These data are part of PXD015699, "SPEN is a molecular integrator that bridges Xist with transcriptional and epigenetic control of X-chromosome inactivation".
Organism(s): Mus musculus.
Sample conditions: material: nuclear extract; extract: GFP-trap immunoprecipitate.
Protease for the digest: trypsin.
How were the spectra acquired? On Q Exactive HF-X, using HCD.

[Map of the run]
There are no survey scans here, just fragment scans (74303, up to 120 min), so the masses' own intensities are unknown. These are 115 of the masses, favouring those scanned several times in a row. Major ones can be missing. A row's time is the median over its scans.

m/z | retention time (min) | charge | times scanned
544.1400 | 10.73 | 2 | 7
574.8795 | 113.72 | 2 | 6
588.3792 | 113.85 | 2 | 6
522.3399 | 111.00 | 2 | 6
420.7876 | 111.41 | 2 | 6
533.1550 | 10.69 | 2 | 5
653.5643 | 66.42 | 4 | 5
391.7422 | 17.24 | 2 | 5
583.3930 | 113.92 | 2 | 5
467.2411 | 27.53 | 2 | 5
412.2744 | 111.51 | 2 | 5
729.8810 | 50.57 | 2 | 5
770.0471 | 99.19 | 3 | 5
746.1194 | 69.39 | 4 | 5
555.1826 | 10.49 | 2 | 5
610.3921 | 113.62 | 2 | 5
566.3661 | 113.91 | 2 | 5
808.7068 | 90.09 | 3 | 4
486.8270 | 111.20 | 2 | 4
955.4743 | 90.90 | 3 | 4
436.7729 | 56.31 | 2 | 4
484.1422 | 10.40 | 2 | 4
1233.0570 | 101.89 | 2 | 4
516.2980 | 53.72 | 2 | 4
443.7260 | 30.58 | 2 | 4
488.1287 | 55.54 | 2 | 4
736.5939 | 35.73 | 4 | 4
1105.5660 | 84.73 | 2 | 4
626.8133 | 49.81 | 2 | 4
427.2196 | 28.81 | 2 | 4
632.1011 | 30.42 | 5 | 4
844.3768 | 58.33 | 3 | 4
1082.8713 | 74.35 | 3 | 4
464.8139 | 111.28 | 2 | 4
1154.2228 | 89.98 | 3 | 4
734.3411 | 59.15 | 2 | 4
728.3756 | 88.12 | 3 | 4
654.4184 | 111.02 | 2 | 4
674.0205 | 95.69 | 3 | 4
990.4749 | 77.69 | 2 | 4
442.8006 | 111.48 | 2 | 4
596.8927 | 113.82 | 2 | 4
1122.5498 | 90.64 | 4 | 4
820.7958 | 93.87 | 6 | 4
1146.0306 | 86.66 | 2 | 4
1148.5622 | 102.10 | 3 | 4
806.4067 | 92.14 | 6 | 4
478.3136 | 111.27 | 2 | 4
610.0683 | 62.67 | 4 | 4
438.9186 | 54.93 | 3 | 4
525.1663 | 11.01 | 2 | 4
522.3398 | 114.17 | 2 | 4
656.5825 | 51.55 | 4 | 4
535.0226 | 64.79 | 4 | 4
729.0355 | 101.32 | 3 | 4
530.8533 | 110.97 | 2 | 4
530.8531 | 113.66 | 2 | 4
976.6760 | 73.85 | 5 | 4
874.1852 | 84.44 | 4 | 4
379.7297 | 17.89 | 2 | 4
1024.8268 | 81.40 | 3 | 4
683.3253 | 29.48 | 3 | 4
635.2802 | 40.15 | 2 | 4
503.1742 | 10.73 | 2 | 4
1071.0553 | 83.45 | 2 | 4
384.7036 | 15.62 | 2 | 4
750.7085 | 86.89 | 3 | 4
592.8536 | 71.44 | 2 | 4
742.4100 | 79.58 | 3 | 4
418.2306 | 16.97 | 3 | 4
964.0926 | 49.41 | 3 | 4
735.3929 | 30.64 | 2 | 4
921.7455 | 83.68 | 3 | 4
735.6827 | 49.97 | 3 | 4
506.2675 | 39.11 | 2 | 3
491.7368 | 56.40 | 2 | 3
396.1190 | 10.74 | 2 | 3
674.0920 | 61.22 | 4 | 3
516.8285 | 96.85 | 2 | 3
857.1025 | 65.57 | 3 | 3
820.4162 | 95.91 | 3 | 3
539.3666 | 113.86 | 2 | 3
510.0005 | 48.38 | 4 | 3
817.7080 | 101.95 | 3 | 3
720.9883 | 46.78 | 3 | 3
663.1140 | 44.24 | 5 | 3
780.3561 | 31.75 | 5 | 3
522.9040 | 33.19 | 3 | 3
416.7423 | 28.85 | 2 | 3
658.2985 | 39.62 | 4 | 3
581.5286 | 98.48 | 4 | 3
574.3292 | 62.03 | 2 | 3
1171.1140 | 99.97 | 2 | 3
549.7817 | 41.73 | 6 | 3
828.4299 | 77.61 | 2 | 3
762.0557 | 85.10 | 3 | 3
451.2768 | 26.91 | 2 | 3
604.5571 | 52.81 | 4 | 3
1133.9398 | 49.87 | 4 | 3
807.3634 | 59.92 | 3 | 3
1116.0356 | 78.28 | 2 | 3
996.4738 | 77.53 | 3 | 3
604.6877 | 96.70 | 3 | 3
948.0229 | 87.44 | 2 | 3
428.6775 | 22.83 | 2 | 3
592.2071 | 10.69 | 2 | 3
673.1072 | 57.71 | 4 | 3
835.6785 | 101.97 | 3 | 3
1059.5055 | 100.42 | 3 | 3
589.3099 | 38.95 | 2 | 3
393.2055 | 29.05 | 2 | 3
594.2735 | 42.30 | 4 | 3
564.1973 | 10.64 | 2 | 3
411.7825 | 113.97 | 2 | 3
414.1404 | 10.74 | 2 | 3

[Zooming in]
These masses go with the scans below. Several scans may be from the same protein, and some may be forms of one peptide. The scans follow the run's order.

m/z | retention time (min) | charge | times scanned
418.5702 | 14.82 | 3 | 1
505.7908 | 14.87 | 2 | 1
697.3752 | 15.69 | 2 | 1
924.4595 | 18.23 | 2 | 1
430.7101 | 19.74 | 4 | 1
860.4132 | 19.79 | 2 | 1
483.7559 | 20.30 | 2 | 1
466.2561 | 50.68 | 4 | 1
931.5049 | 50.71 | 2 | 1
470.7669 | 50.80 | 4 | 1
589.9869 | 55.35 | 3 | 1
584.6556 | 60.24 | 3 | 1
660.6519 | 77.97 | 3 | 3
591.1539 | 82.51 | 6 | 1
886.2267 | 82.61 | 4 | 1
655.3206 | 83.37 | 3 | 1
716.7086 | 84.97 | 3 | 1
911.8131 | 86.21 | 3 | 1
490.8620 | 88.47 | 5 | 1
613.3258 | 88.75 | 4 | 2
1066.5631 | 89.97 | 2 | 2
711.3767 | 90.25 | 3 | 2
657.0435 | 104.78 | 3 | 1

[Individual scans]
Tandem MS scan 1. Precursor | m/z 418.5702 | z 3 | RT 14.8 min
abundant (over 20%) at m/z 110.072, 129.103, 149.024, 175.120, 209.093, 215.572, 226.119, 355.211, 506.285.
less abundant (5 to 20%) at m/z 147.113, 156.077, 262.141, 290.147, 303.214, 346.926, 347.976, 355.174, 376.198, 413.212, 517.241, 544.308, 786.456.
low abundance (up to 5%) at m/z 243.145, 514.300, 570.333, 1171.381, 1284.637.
Proposed peptide: NKPQGGKGPKDK, near certain, 99%
Source protein: Pumilio homolog 3 (Pum3, Q8BKS9)
Fragment assignments: 147.11 y1 | 262.14 y2 | 544.31 y5 | 786.46 y8 | 506.29 y10++ | 570.33 y11++ | 243.15 b2 | 129.10 y1-H2O | 226.12 b2-NH3

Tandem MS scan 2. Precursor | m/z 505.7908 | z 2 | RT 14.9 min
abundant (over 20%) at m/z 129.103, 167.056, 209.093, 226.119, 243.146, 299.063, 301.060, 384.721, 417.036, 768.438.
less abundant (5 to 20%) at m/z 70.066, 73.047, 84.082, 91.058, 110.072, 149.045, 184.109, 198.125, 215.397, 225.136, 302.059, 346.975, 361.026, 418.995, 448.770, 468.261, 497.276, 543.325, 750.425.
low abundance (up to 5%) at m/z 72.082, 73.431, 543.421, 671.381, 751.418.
Compared with scan 1, this peptide measures about 243.12 Da lighter. Shared peaks include scan 1's b2. Shifted by that mass, divided by the ion's charge: that scan's y8 to 543.33 (y6 here), y10++ to 384.72 (y8++ here), y11++ to 448.77 (y9++ here).
Proposed peptide: NKPQGGKGPK, very likely, 90%
Source protein: Pumilio homolog 3 (Pum3, Q8BKS9)
Fragment assignments: 543.33 y6 | 671.38 y7 | 768.44 y8 | 384.72 y8++ | 448.77 y9++ | 243.15 b2 | 468.26 b4 | 129.10 y1-H2O | 751.42 y8-NH3 | 225.14 b2-H2O | 226.12 b2-NH3 | 497.28 precursor-NH3++ | 70.07 immonium P | 84.08 immonium K-NH3

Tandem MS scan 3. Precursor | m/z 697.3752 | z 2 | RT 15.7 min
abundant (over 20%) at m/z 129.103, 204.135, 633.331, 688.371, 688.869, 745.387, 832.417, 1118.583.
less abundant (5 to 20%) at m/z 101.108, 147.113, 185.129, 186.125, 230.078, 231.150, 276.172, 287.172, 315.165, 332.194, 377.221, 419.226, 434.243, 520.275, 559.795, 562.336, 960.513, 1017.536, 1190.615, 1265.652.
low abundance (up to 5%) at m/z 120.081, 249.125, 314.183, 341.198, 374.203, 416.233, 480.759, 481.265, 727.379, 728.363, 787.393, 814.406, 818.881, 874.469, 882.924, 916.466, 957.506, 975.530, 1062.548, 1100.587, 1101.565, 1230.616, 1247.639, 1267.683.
Proposed peptide: KFTGKSPQTSQGK, near certain, 99%
Source protein: Pumilio homolog 3 (Pum3, Q8BKS9)
Fragment assignments: 147.11 y1 | 204.14 y2 | 332.19 y3 | 419.23 y4 | 520.28 y5 | 745.39 y7 | 832.42 y8 | 960.51 y9 | 480.76 y9++ | 1017.54 y10 | 1118.58 y11 | 559.80 y11++ | 1265.65 y12 | 633.33 y12++ | 276.17 b2 | 377.22 b3 | 434.24 b4 | 562.34 b5 | 975.53 b9 | 1190.62 b11 | 1247.64 b12 | 129.10 y1-H2O | 186.13 y2-H2O | 314.18 y3-H2O | 315.17 y3-NH3 | 727.38 y7-H2O | 728.36 y7-NH3 | 814.41 y8-H2O | 1101.57 y11-NH3 | 416.23 b4-H2O | 1230.62 b12-NH3 | 101.11 a1 | 688.37 precursor-H2O++ | 688.87 precursor-NH3++ | 249.13 FT internal | 287.17 TGK internal | 374.20 TGKS internal | 120.08 immonium F | 481.27 y9++ isotope

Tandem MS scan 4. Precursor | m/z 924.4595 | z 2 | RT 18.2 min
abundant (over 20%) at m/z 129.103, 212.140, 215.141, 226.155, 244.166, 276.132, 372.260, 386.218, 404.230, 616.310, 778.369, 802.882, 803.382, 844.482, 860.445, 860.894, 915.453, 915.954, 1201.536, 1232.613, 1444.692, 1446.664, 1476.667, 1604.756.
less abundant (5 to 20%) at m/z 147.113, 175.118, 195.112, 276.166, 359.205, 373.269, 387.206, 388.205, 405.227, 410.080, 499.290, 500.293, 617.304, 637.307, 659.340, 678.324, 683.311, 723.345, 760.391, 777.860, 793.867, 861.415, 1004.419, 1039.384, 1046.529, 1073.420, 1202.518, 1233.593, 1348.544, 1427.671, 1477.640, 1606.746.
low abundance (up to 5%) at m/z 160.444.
Proposed peptide: KFQPDGESDESGAKKPK, near certain, 99%
Source protein: Pumilio homolog 3 (Pum3, Q8BKS9)
Fragment assignments: 147.11 y1 | 244.17 y2 | 372.26 y3 | 844.48 y8 | 1232.61 y12 | 1444.69 y14 | 404.23 b3 | 616.31 b5 | 1476.67 b14 | 1604.76 b15 | 802.88 b15++ | 129.10 y1-H2O | 226.16 y2-H2O | 1427.67 y14-NH3 | 778.37 y15-NH3++ | 386.22 b3-H2O | 387.21 b3-NH3 | 915.45 precursor-H2O++ | 915.95 precursor-NH3++ | 276.13 FQ internal | 803.38 b15++ isotope

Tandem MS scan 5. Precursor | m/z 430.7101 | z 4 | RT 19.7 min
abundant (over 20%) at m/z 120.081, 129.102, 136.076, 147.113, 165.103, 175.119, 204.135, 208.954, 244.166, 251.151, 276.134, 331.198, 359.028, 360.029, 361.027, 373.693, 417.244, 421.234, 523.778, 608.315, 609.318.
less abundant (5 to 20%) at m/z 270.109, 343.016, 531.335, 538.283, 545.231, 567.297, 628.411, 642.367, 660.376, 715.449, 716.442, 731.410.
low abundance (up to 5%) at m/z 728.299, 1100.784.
Compared with scan 4, this peptide measures about 128.09 Da lighter. Recurring here: scan 4's y1 and y2. Shifted by that mass: scan 4's b3 to 276.13 (b2 here).
Proposed peptide: FQPDGESDESGAKKPK, very likely, 90%
Source protein: Pumilio homolog 3 (Pum3, Q8BKS9)
Fragment assignments: 147.11 y1 | 244.17 y2 | 628.41 y6 | 715.45 y7 | 523.78 y10++ | 276.13 b2 | 545.23 b5 | 129.10 y1-H2O | 270.11 PDG internal | 120.08 immonium F

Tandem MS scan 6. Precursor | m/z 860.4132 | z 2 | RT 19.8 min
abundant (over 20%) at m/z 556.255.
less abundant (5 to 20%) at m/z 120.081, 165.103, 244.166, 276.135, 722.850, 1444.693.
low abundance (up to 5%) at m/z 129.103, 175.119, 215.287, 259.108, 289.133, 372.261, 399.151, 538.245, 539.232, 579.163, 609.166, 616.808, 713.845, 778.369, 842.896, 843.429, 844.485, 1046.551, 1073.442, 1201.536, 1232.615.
Relative to scan 4, the neutral mass is about 128.09 Da lighter. The peaks in common include scan 4's y2, y3, y8, y12 and y14. Shifted by that mass: scan 4's b3 to 276.14 (b2 here).
Proposed peptide: FQPDGESDESGAKKPK, very likely, 90%
Source protein: Pumilio homolog 3 (Pum3, Q8BKS9)
Fragment assignments: 244.17 y2 | 372.26 y3 | 844.49 y8 | 1046.55 y10 | 1232.62 y12 | 616.81 y12++ | 1444.69 y14 | 722.85 y14++ | 276.14 b2 | 129.10 y1-H2O | 713.85 y14-H2O++ | 259.11 b2-NH3 | 399.15 PDGE internal | 120.08 immonium F

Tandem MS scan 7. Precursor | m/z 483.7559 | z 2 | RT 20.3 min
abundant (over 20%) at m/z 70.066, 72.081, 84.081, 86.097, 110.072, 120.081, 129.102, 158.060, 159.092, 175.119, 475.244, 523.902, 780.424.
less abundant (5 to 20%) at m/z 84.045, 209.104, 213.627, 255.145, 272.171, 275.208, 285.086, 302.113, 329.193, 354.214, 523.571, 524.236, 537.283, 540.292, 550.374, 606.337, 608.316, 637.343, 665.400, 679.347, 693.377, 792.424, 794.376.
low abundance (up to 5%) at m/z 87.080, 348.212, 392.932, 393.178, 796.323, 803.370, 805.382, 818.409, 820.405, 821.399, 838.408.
Proposed peptide: WDDFKKK, near certain, 98%
Source protein: Pumilio homolog 3 (Pum3, Q8BKS9)
Fragment assignments: 275.21 y2 | 550.37 y4 | 665.40 y5 | 780.42 y6 | 302.11 b2 | 820.41 b6 | 129.10 y1-H2O | 803.37 b6-NH3 | 475.24 precursor-NH3++ | 84.08 immonium K-NH3 | 120.08 immonium F | 159.09 immonium W

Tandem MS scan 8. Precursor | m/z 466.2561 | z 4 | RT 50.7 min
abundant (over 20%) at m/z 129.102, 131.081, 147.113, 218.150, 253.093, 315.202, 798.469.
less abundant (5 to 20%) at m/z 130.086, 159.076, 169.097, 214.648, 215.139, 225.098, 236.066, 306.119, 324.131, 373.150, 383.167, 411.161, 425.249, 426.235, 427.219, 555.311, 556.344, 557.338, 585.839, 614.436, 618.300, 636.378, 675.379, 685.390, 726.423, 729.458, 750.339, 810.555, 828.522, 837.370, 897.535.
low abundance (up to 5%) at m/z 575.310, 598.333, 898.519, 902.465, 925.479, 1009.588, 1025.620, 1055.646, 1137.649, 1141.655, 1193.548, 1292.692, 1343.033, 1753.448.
Proposed peptide: SADHPTLDKVLELQPAK, near certain, 99%
Source protein: Pumilio homolog 3 (Pum3, Q8BKS9)
Fragment assignments: 147.11 y1 | 218.15 y2 | 315.20 y3 | 556.34 y5 | 685.39 y6 | 798.47 y7 | 897.54 y8 | 1025.62 y9 | 726.42 y13++ | 159.08 b2 | 411.16 b4 | 837.37 b8 | 129.10 y1-H2O | 130.09 y1-NH3 | 425.25 y4-H2O | 426.24 y4-NH3 | 131.08 a2 | 383.17 a4 | 169.10 PA internal | 215.14 TL internal | 225.10 DH-CO internal | 253.09 DH internal | 324.13 ADH internal | 427.22 PTLD internal | 555.31 PTLDK internal

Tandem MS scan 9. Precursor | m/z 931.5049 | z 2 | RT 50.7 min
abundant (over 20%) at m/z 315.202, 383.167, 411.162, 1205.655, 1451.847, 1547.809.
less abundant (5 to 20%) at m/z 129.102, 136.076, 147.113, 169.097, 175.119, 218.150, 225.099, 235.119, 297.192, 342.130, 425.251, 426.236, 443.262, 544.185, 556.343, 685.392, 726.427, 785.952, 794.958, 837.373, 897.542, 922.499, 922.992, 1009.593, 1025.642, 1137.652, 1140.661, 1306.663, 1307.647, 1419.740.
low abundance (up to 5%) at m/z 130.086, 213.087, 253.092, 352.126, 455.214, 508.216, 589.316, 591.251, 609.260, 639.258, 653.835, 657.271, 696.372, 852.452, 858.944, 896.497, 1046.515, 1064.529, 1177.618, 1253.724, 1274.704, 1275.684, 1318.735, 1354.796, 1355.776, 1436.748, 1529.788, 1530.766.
The same neutral mass as scan 8, in a different charge state and at about the same time. The peaks in common include that scan's y1, y2, y3, y5, y6, y8, y9 and y13++.
Proposed peptide: SADHPTLDKVLELQPAK, near certain, 99%
Source protein: Pumilio homolog 3 (Pum3, Q8BKS9)
Fragment assignments: 147.11 y1 | 218.15 y2 | 315.20 y3 | 443.26 y4 | 556.34 y5 | 685.39 y6 | 897.54 y8 | 1025.64 y9 | 1140.66 y10 | 1354.80 y12 | 1451.85 y13 | 726.43 y13++ | 794.96 y14++ | 411.16 b4 | 508.22 b5 | 609.26 b6 | 837.37 b8 | 1064.53 b10 | 1177.62 b11 | 589.32 b11++ | 1306.66 b12 | 653.84 b12++ | 1419.74 b13 | 1547.81 b14 | 129.10 y1-H2O | 130.09 y1-NH3 | 297.19 y3-H2O | 425.25 y4-H2O | 426.24 y4-NH3 | 785.95 y14-H2O++ | 591.25 b6-H2O | 1046.52 b10-H2O | 1529.79 b14-H2O | 1530.77 b14-NH3 | 383.17 a4 | 922.50 precursor-H2O++ | 922.99 precursor-NH3++ | 169.10 PA internal | 225.10 DH-CO internal | 235.12 HP internal | 253.09 DH internal

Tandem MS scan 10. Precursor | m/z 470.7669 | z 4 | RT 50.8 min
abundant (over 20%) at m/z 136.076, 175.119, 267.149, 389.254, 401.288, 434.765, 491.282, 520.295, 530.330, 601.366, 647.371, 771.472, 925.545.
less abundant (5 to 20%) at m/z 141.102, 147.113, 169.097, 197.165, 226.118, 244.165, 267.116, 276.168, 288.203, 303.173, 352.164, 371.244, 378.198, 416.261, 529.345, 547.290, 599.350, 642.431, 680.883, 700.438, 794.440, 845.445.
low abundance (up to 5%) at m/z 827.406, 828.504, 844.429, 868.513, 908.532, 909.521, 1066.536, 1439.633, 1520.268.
Proposed peptide: KFLMYGSKPQVAEIIR, near certain, 99%
Source protein: Pumilio homolog 3 (Pum3, Q8BKS9)
Fragment assignments: 175.12 y1 | 288.20 y2 | 401.29 y3 | 530.33 y4 | 601.37 y5 | 700.44 y6 | 925.55 y8 | 599.35 y11++ | 680.88 y12++ | 276.17 b2 | 389.25 b3 | 520.30 b4 | 827.41 b7 | 794.44 y14-NH3++ | 371.24 b3-H2O | 226.12 PQ internal | 136.08 immonium Y
Looks chimeric with: FFGVISSGK (2+, m/z 471.26): 147.11 y1 | 352.16 b3 | 378.20 y4 | 491.28 y5 | 647.37 y7

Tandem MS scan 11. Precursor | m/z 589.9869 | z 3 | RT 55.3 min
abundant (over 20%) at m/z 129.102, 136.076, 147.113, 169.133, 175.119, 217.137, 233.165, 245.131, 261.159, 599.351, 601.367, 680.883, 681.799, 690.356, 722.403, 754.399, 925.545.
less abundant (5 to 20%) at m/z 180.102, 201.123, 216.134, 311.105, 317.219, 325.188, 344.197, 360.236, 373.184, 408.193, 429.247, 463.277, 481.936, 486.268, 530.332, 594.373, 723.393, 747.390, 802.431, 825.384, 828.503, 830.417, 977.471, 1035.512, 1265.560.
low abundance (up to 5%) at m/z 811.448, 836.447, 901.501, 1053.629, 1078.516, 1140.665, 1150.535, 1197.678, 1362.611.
Relative to scan 10, this peptide measures about 112.10 Da lighter. The peaks in common include that scan's y1, y4, y5, y8, y11++ and y12++. Moved by the same mass: scan 10's b4 to 408.19 (b3 here).
Proposed peptide: FLM[Oxidation]YGSKPQVAEIIR, near certain, 99%
Source protein: Pumilio homolog 3 (Pum3, Q8BKS9)
Fragment assignments: 175.12 y1 | 530.33 y4 | 601.37 y5 | 828.50 y7 | 925.55 y8 | 463.28 y8++ | 1053.63 y9 | 1140.67 y10 | 1197.68 y11 | 599.35 y11++ | 680.88 y12++ | 754.40 y13++ | 261.16 b2 | 408.19 b3 | 722.40 y13-CH4SO++ | 802.43 y14-NH3++ | 344.20 b3-CH4SO | 825.38 b7-H2O | 233.17 a2 | 216.13 SK internal | 311.11 M[Oxidation]Y internal | 325.19 PQV internal | 136.08 immonium Y

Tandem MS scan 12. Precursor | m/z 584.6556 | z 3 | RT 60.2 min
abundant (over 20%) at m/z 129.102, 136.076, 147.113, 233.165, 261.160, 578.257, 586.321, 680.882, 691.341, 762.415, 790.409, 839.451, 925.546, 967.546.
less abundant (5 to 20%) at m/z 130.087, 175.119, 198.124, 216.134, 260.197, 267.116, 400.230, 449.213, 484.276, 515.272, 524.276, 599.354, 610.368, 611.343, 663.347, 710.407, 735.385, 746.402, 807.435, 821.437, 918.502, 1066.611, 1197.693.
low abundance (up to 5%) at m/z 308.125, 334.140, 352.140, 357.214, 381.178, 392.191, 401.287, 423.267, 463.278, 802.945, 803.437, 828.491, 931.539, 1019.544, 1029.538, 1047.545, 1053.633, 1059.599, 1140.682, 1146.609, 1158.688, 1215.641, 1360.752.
Compared with scan 11, this peptide measures about 15.99 Da lighter. Recurring here: that scan's y7, y8, y8++, y9, y10, y11, y11++ and y12++. Shifted by that mass, divided by the ion's charge: scan 11's y13++ to 746.40.
Proposed peptide: FLMYGSKPQVAEIIR, near certain, 99%
Source protein: Pumilio homolog 3 (Pum3, Q8BKS9)
Fragment assignments: 175.12 y1 | 401.29 y3 | 828.49 y7 | 925.55 y8 | 463.28 y8++ | 1053.63 y9 | 1140.68 y10 | 1197.69 y11 | 599.35 y11++ | 1360.75 y12 | 680.88 y12++ | 746.40 y13++ | 802.95 y14++ | 261.16 b2 | 233.17 a2 | 308.13 YGS internal | 136.08 immonium Y

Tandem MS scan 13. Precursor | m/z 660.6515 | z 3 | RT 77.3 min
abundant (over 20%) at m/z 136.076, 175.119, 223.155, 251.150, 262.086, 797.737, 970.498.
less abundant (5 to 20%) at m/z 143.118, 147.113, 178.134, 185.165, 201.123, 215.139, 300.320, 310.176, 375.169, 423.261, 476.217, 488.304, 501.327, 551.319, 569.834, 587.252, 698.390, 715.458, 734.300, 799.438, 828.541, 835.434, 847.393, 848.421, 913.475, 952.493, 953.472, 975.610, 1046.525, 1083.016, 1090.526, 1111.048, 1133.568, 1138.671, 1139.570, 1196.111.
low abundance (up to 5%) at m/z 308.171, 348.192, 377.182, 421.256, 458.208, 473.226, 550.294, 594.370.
Proposed peptide: NM[Oxidation]LTEELYGNTFQLYK, near certain, 99%
Source protein: Pumilio homolog 3 (Pum3, Q8BKS9)
Fragment assignments: 147.11 y1 | 310.18 y2 | 423.26 y3 | 551.32 y4 | 698.39 y5 | 799.44 y6 | 913.48 y7 | 970.50 y8 | 1133.57 y9 | 262.09 b2 | 375.17 b3 | 476.22 b4 | 734.30 b6 | 847.39 b7 | 952.49 y8-H2O | 953.47 y8-NH3 | 458.21 b4-H2O | 587.25 b5-H2O | 215.14 LT internal | 377.18 TFQ internal | 473.23 LTEE internal | 136.08 immonium Y

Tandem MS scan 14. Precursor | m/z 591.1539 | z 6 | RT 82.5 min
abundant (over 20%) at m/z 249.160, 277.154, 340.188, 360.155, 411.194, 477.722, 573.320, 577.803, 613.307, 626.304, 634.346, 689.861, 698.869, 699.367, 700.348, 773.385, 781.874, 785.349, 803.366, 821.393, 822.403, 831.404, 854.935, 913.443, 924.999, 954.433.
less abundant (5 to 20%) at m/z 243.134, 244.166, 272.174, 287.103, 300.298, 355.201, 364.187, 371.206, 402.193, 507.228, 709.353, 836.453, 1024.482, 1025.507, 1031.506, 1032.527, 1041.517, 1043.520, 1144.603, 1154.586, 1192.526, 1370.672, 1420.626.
Proposed peptide: VLLYLMSPRDPAHTVPELIELLQKGDGNAHSK, very likely, 90%
Source protein: Pumilio homolog 3 (Pum3, Q8BKS9)
Fragment assignments: 371.21 y3 | 613.31 y6 | 785.35 y8 | 913.44 y9 | 1041.52 y10 | 1154.59 y11 | 577.80 y11++ | 634.35 y12++ | 698.87 y13++ | 925.00 y17++ | 1024.48 y10-NH3 | 689.86 y13-H2O++ | 340.19 PEL internal | 699.37 y13++ isotope

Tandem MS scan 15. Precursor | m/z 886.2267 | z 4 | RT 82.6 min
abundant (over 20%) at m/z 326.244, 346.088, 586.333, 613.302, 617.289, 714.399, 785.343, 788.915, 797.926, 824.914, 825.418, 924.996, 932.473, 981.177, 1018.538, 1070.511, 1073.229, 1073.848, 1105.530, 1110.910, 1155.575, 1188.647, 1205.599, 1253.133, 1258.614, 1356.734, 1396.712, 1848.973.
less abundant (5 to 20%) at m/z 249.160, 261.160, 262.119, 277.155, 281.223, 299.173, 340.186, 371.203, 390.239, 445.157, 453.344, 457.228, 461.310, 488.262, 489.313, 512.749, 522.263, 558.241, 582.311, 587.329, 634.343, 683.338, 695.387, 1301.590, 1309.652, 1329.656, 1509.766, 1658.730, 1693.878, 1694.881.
Same neutral mass as scan 14, at another charge and at about the same time. Shared peaks include that scan's y3, y6, y8, y12++ and y17++.
Proposed peptide: VLLYLMSPRDPAHTVPELIELLQKGDGNAHSK, very likely, 90%
Source protein: Pumilio homolog 3 (Pum3, Q8BKS9)
Fragment assignments: 371.20 y3 | 613.30 y6 | 785.34 y8 | 457.23 y9++ | 634.34 y12++ | 1396.71 y13 | 1848.97 y17 | 925.00 y17++ | 1018.54 y28+++ | 326.24 b3 | 489.31 b4 | 1188.65 b10 | 1356.73 b12 | 797.93 b14++ | 512.75 y10-NH3++ | 788.92 b14-H2O++ | 461.31 a4 | 340.19 PEL internal | 390.24 LLY internal | 582.31 PELIE internal

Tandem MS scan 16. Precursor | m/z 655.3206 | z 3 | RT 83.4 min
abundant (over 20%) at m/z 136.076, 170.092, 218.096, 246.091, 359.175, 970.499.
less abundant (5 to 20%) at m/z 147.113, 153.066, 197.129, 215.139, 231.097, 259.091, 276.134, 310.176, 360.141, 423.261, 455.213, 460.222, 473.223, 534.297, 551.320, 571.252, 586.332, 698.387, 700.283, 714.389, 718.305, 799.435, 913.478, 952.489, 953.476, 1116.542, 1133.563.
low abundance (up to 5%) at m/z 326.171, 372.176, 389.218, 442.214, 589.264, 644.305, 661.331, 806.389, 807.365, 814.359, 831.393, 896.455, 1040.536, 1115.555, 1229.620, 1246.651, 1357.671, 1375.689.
Against scan 13, this peptide measures about 15.99 Da lighter. Shared peaks include scan 13's y2, y3, y4, y5, y6, y7, y8 and y9. Moved by the same mass: scan 13's b2 to 246.09, b3 to 359.18, b4 to 460.22, b6 to 718.31, b7 to 831.39.
Proposed peptide: NMLTEELYGNTFQLYK, near certain, 99%
Source protein: Pumilio homolog 3 (Pum3, Q8BKS9)
Fragment assignments: 147.11 y1 | 310.18 y2 | 423.26 y3 | 551.32 y4 | 698.39 y5 | 799.44 y6 | 913.48 y7 | 970.50 y8 | 1133.56 y9 | 1246.65 y10 | 1375.69 y11 | 246.09 b2 | 359.18 b3 | 460.22 b4 | 589.26 b5 | 718.31 b6 | 831.39 b7 | 534.30 y4-NH3 | 896.46 y7-NH3 | 952.49 y8-H2O | 953.48 y8-NH3 | 1115.56 y9-H2O | 1116.54 y9-NH3 | 1229.62 y10-NH3 | 1357.67 y11-H2O | 442.21 b4-H2O | 571.25 b5-H2O | 814.36 b7-NH3 | 218.10 a2 | 197.13 LT-H2O internal | 215.14 LT internal | 231.10 TE internal | 259.09 EE internal | 276.13 FQ internal | 360.14 TEE internal | 372.18 EEL internal | 389.22 FQL internal | 473.22 LTEE internal | 136.08 immonium Y

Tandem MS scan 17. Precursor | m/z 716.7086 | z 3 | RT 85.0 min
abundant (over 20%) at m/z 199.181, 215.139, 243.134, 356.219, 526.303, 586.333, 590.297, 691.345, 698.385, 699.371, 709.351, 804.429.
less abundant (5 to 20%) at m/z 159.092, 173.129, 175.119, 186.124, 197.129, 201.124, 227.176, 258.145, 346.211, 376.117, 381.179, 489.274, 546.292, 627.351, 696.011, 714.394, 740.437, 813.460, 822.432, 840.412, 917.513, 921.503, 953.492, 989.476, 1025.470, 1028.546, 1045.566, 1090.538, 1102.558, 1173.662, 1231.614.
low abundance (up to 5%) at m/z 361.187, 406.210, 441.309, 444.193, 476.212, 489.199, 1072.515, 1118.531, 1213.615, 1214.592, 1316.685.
Proposed peptide: LELIMDEMKQILTPM[Oxidation]AQK, near certain, 99%
Source protein: Pumilio homolog 3 (Pum3, Q8BKS9)
Fragment assignments: 346.21 y3 | 590.30 y5 | 691.35 y6 | 804.43 y7 | 917.51 y8 | 1045.57 y9 | 1173.66 y10 | 840.41 y14++ | 953.49 y16++ | 243.13 b2 | 356.22 b3 | 1231.61 b10 | 258.15 y2-NH3 | 526.30 y5-CH4SO | 627.35 y6-CH4SO | 1028.55 y9-NH3 | 921.50 y16-CH4SO++ | 215.14 a2 | 199.18 LI-CO internal | 227.18 LI internal | 376.12 MDE internal | 444.19 PM[Oxidation]AQ internal | 489.20 IMDE internal

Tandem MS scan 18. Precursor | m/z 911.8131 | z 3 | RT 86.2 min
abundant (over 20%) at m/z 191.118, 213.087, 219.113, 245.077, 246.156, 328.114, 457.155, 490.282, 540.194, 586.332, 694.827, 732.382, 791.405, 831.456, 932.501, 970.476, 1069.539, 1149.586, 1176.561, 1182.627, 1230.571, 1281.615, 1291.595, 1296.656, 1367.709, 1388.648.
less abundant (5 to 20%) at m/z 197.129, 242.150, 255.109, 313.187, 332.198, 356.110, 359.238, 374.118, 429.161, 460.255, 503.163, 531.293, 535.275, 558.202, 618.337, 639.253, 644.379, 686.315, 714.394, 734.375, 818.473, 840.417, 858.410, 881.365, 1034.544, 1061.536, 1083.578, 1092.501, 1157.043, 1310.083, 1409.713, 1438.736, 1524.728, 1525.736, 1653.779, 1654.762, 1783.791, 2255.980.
Proposed peptide: VANGQYSHLVLLAAFDCIDDTKLVK, very likely, 90%
Source protein: Pumilio homolog 3 (Pum3, Q8BKS9)
Fragment assignments: 818.47 y7 | 1034.54 y9 | 1149.59 y10 | 1296.66 y11 | 1367.71 y12 | 1438.74 y13 | 970.48 b9 | 1069.54 b10 | 535.28 b10++ | 1182.63 b11

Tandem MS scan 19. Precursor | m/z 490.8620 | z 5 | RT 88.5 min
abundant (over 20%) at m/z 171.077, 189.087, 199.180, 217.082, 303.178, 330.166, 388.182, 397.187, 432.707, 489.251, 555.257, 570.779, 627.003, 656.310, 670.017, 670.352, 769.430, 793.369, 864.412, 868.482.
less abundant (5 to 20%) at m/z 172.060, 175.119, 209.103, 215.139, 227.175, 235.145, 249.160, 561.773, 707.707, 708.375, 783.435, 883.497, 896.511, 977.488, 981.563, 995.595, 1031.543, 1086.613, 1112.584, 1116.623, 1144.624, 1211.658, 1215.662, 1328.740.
Proposed peptide: SELIEAIREAVVYLAHTHDGAR, near certain, 99%
Source protein: Pumilio homolog 3 (Pum3, Q8BKS9)
Fragment assignments: 175.12 y1 | 303.18 y3 | 555.26 y5 | 656.31 y6 | 793.37 y7 | 397.19 y7++ | 864.41 y8 | 432.71 y8++ | 977.49 y9 | 489.25 y9++ | 570.78 y10++ | 627.00 y17+++ | 670.02 y18+++ | 707.71 y19+++ | 217.08 b2 | 330.17 b3 | 1112.58 b10 | 1211.66 b11 | 388.18 y7-H2O++ | 561.77 y10-H2O++ | 189.09 a2 | 199.18 LI-CO internal | 209.10 AH internal | 227.18 LI internal | 670.35 y18+++ isotope

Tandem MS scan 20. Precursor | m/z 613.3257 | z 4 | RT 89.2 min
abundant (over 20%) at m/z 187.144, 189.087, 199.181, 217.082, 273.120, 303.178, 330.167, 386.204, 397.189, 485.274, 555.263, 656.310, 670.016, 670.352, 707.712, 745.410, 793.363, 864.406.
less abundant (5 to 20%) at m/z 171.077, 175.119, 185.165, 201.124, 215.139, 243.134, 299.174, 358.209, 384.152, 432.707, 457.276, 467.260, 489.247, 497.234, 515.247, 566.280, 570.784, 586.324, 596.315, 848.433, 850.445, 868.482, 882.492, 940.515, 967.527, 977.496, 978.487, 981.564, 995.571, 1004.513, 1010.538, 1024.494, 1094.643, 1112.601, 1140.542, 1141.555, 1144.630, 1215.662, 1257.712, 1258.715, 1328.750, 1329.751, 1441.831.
The same neutral mass as scan 19, in a different charge state. Recurring here: that scan's y7++, y8, y8++, y9, y9++, y10++, y18+++ and y19+++.
Proposed peptide: SELIEAIREAVVYLAHTHDGAR, near certain, 99%
Source protein: Pumilio homolog 3 (Pum3, Q8BKS9)
Fragment assignments: 175.12 y1 | 303.18 y3 | 555.26 y5 | 656.31 y6 | 793.36 y7 | 397.19 y7++ | 864.41 y8 | 432.71 y8++ | 977.50 y9 | 489.25 y9++ | 1140.54 y10 | 570.78 y10++ | 1004.51 y18++ | 670.02 y18+++ | 707.71 y19+++ | 745.41 y20+++ | 217.08 b2 | 330.17 b3 | 1112.60 b10 | 189.09 a2 | 215.14 EL-CO internal | 243.13 EL internal | 670.35 y18+++ isotope

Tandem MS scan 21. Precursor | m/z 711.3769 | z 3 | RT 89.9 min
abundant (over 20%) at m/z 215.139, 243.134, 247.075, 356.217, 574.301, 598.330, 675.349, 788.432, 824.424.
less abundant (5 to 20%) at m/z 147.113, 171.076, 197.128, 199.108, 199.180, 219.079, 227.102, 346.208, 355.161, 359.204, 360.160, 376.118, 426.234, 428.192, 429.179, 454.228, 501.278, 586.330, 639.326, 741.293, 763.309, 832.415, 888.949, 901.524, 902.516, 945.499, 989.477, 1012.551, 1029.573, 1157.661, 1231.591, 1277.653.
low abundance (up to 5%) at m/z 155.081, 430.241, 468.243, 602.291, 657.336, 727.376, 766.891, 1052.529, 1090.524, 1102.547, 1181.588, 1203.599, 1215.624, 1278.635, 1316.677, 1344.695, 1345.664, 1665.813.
Against scan 17, this peptide measures about 16.00 Da lighter. Recurring here: that scan's b2, b3, b10 and y3. Moved by the same mass: scan 17's y5 to 574.30, y6 to 675.35, y7 to 788.43, y8 to 901.52, y9 to 1029.57.
Proposed peptide: LELIMDEMKQILTPMAQK, near certain, 99%
Source protein: Pumilio homolog 3 (Pum3, Q8BKS9)
Fragment assignments: 147.11 y1 | 346.21 y3 | 574.30 y5 | 675.35 y6 | 788.43 y7 | 901.52 y8 | 1029.57 y9 | 1157.66 y10 | 766.89 y13++ | 832.42 y14++ | 888.95 y15++ | 945.50 y16++ | 243.13 b2 | 356.22 b3 | 1231.59 b10 | 1344.70 b11 | 657.34 y6-H2O | 1012.55 y9-NH3 | 215.14 a2 | 199.11 TP internal | 376.12 MDE internal
Looks chimeric with: DMISMYLPGAEVPEPAAPSR (3+, m/z 711.01): 247.08 b2 | 359.20 y3 | 360.16 b3 | 430.24 y4 | 501.28 y5 | 598.33 y6 | 727.38 y7 | 741.29 b6 | 824.42 y8 | 1052.53 y10 | 1277.65 y13

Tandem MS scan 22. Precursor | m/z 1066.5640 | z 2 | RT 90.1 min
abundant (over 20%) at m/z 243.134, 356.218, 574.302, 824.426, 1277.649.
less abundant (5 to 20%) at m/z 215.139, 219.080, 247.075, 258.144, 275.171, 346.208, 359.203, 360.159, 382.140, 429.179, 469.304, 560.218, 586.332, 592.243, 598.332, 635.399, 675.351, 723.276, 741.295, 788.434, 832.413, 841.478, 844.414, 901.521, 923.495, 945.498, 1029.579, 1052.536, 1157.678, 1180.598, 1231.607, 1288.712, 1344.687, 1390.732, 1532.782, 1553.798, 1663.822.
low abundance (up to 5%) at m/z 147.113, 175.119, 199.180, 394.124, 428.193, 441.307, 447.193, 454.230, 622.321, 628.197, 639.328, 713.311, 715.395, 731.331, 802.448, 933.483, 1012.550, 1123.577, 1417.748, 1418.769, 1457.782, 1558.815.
Same neutral mass as scan 21, in a different charge state and at about the same time. The peaks in common include that scan's y5, y6, y7, y8, y9, y10, y14++ and y16++.
Proposed peptide: LELIMDEMKQILTPMAQK, near certain, 99%
Source protein: Pumilio homolog 3 (Pum3, Q8BKS9)
Fragment assignments: 147.11 y1 | 275.17 y2 | 346.21 y3 | 574.30 y5 | 675.35 y6 | 788.43 y7 | 901.52 y8 | 1029.58 y9 | 1157.68 y10 | 1288.71 y11 | 1417.75 y12 | 1532.78 y13 | 1663.82 y14 | 832.41 y14++ | 945.50 y16++ | 243.13 b2 | 356.22 b3 | 469.30 b4 | 844.41 b7 | 1231.61 b10 | 1344.69 b11 | 1457.78 b12 | 1558.82 b13 | 258.14 y2-NH3 | 1012.55 y9-NH3 | 215.14 a2 | 441.31 a4 | 219.08 MD-CO internal | 247.08 MD internal | 360.16 IMD internal

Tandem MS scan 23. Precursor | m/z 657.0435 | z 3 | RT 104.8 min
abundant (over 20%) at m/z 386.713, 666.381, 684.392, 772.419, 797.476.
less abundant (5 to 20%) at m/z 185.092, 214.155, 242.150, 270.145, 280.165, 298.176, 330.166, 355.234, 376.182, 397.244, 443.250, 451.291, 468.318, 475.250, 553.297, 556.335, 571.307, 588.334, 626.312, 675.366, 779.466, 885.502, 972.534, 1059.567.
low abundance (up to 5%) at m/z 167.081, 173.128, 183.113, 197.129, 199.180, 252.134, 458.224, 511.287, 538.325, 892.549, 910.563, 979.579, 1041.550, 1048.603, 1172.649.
Proposed peptide: QIIISEIISSLPSIVNDK, near certain, 99%
Source protein: Pumilio homolog 3 (Pum3, Q8BKS9)
Fragment assignments: 376.18 y3 | 475.25 y4 | 588.33 y5 | 675.37 y6 | 772.42 y7 | 386.71 y7++ | 885.50 y8 | 443.25 y8++ | 972.53 y9 | 1059.57 y10 | 1172.65 y11 | 242.15 b2 | 355.23 b3 | 468.32 b4 | 684.39 b6 | 797.48 b7 | 910.56 b8 | 458.22 y4-NH3 | 571.31 y5-NH3 | 1041.55 y10-H2O | 451.29 b4-NH3 | 538.33 b5-NH3 | 666.38 b6-H2O | 779.47 b7-H2O | 892.55 b8-H2O | 979.58 b9-H2O | 214.16 a2 | 167.08 PS-H2O internal | 185.09 PS internal | 280.17 SLP-H2O internal | 298.18 SLP internal | 330.17 ISE internal | 397.24 PSIV internal | 511.29 PSIVN internal | 626.31 PSIVND internal

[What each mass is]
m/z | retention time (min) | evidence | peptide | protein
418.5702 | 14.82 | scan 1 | NKPQGGKGPKDK | Pum3
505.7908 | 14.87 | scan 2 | NKPQGGKGPK | Pum3
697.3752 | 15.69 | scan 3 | KFTGKSPQTSQGK | Pum3
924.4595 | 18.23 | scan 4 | KFQPDGESDESGAKKPK | Pum3
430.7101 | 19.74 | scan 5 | FQPDGESDESGAKKPK | Pum3
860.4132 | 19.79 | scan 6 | FQPDGESDESGAKKPK | Pum3
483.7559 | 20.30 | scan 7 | WDDFKKK | Pum3
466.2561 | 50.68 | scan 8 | SADHPTLDKVLELQPAK | Pum3
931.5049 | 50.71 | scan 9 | SADHPTLDKVLELQPAK | Pum3
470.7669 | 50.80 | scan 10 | KFLMYGSKPQVAEIIR | Pum3
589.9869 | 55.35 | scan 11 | FLM[Oxidation]YGSKPQVAEIIR | Pum3
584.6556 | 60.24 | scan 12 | FLMYGSKPQVAEIIR | Pum3
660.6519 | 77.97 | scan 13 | NM[Oxidation]LTEELYGNTFQLYK | Pum3
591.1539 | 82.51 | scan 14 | VLLYLMSPRDPAHTVPELIELLQKGDGNAHSK | Pum3
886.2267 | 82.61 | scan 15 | VLLYLMSPRDPAHTVPELIELLQKGDGNAHSK | Pum3
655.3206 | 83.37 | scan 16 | NMLTEELYGNTFQLYK | Pum3
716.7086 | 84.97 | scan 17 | LELIMDEMKQILTPM[Oxidation]AQK | Pum3
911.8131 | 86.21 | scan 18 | VANGQYSHLVLLAAFDCIDDTKLVK | Pum3
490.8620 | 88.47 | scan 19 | SELIEAIREAVVYLAHTHDGAR | Pum3
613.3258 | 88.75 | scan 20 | SELIEAIREAVVYLAHTHDGAR | Pum3
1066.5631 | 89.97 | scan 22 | LELIMDEMKQILTPMAQK | Pum3
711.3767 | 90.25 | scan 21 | LELIMDEMKQILTPMAQK | Pum3
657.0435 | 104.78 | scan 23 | QIIISEIISSLPSIVNDK | Pum3

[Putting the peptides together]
- Scans 1, 2, 3, 4, 5, 6, 7, 8, 9, 10, 11, 12, 13, 14, 15, 16, 17, 18, 19, 20, 21, 22 and 23: 15 peptides of Pumilio homolog 3 (Pum3, Q8BKS9). These scans cover residues 8-20, 69-80, 92-115, 220-235, 268-318, 344-365, 393-435 and 440-471 of its 647 residues.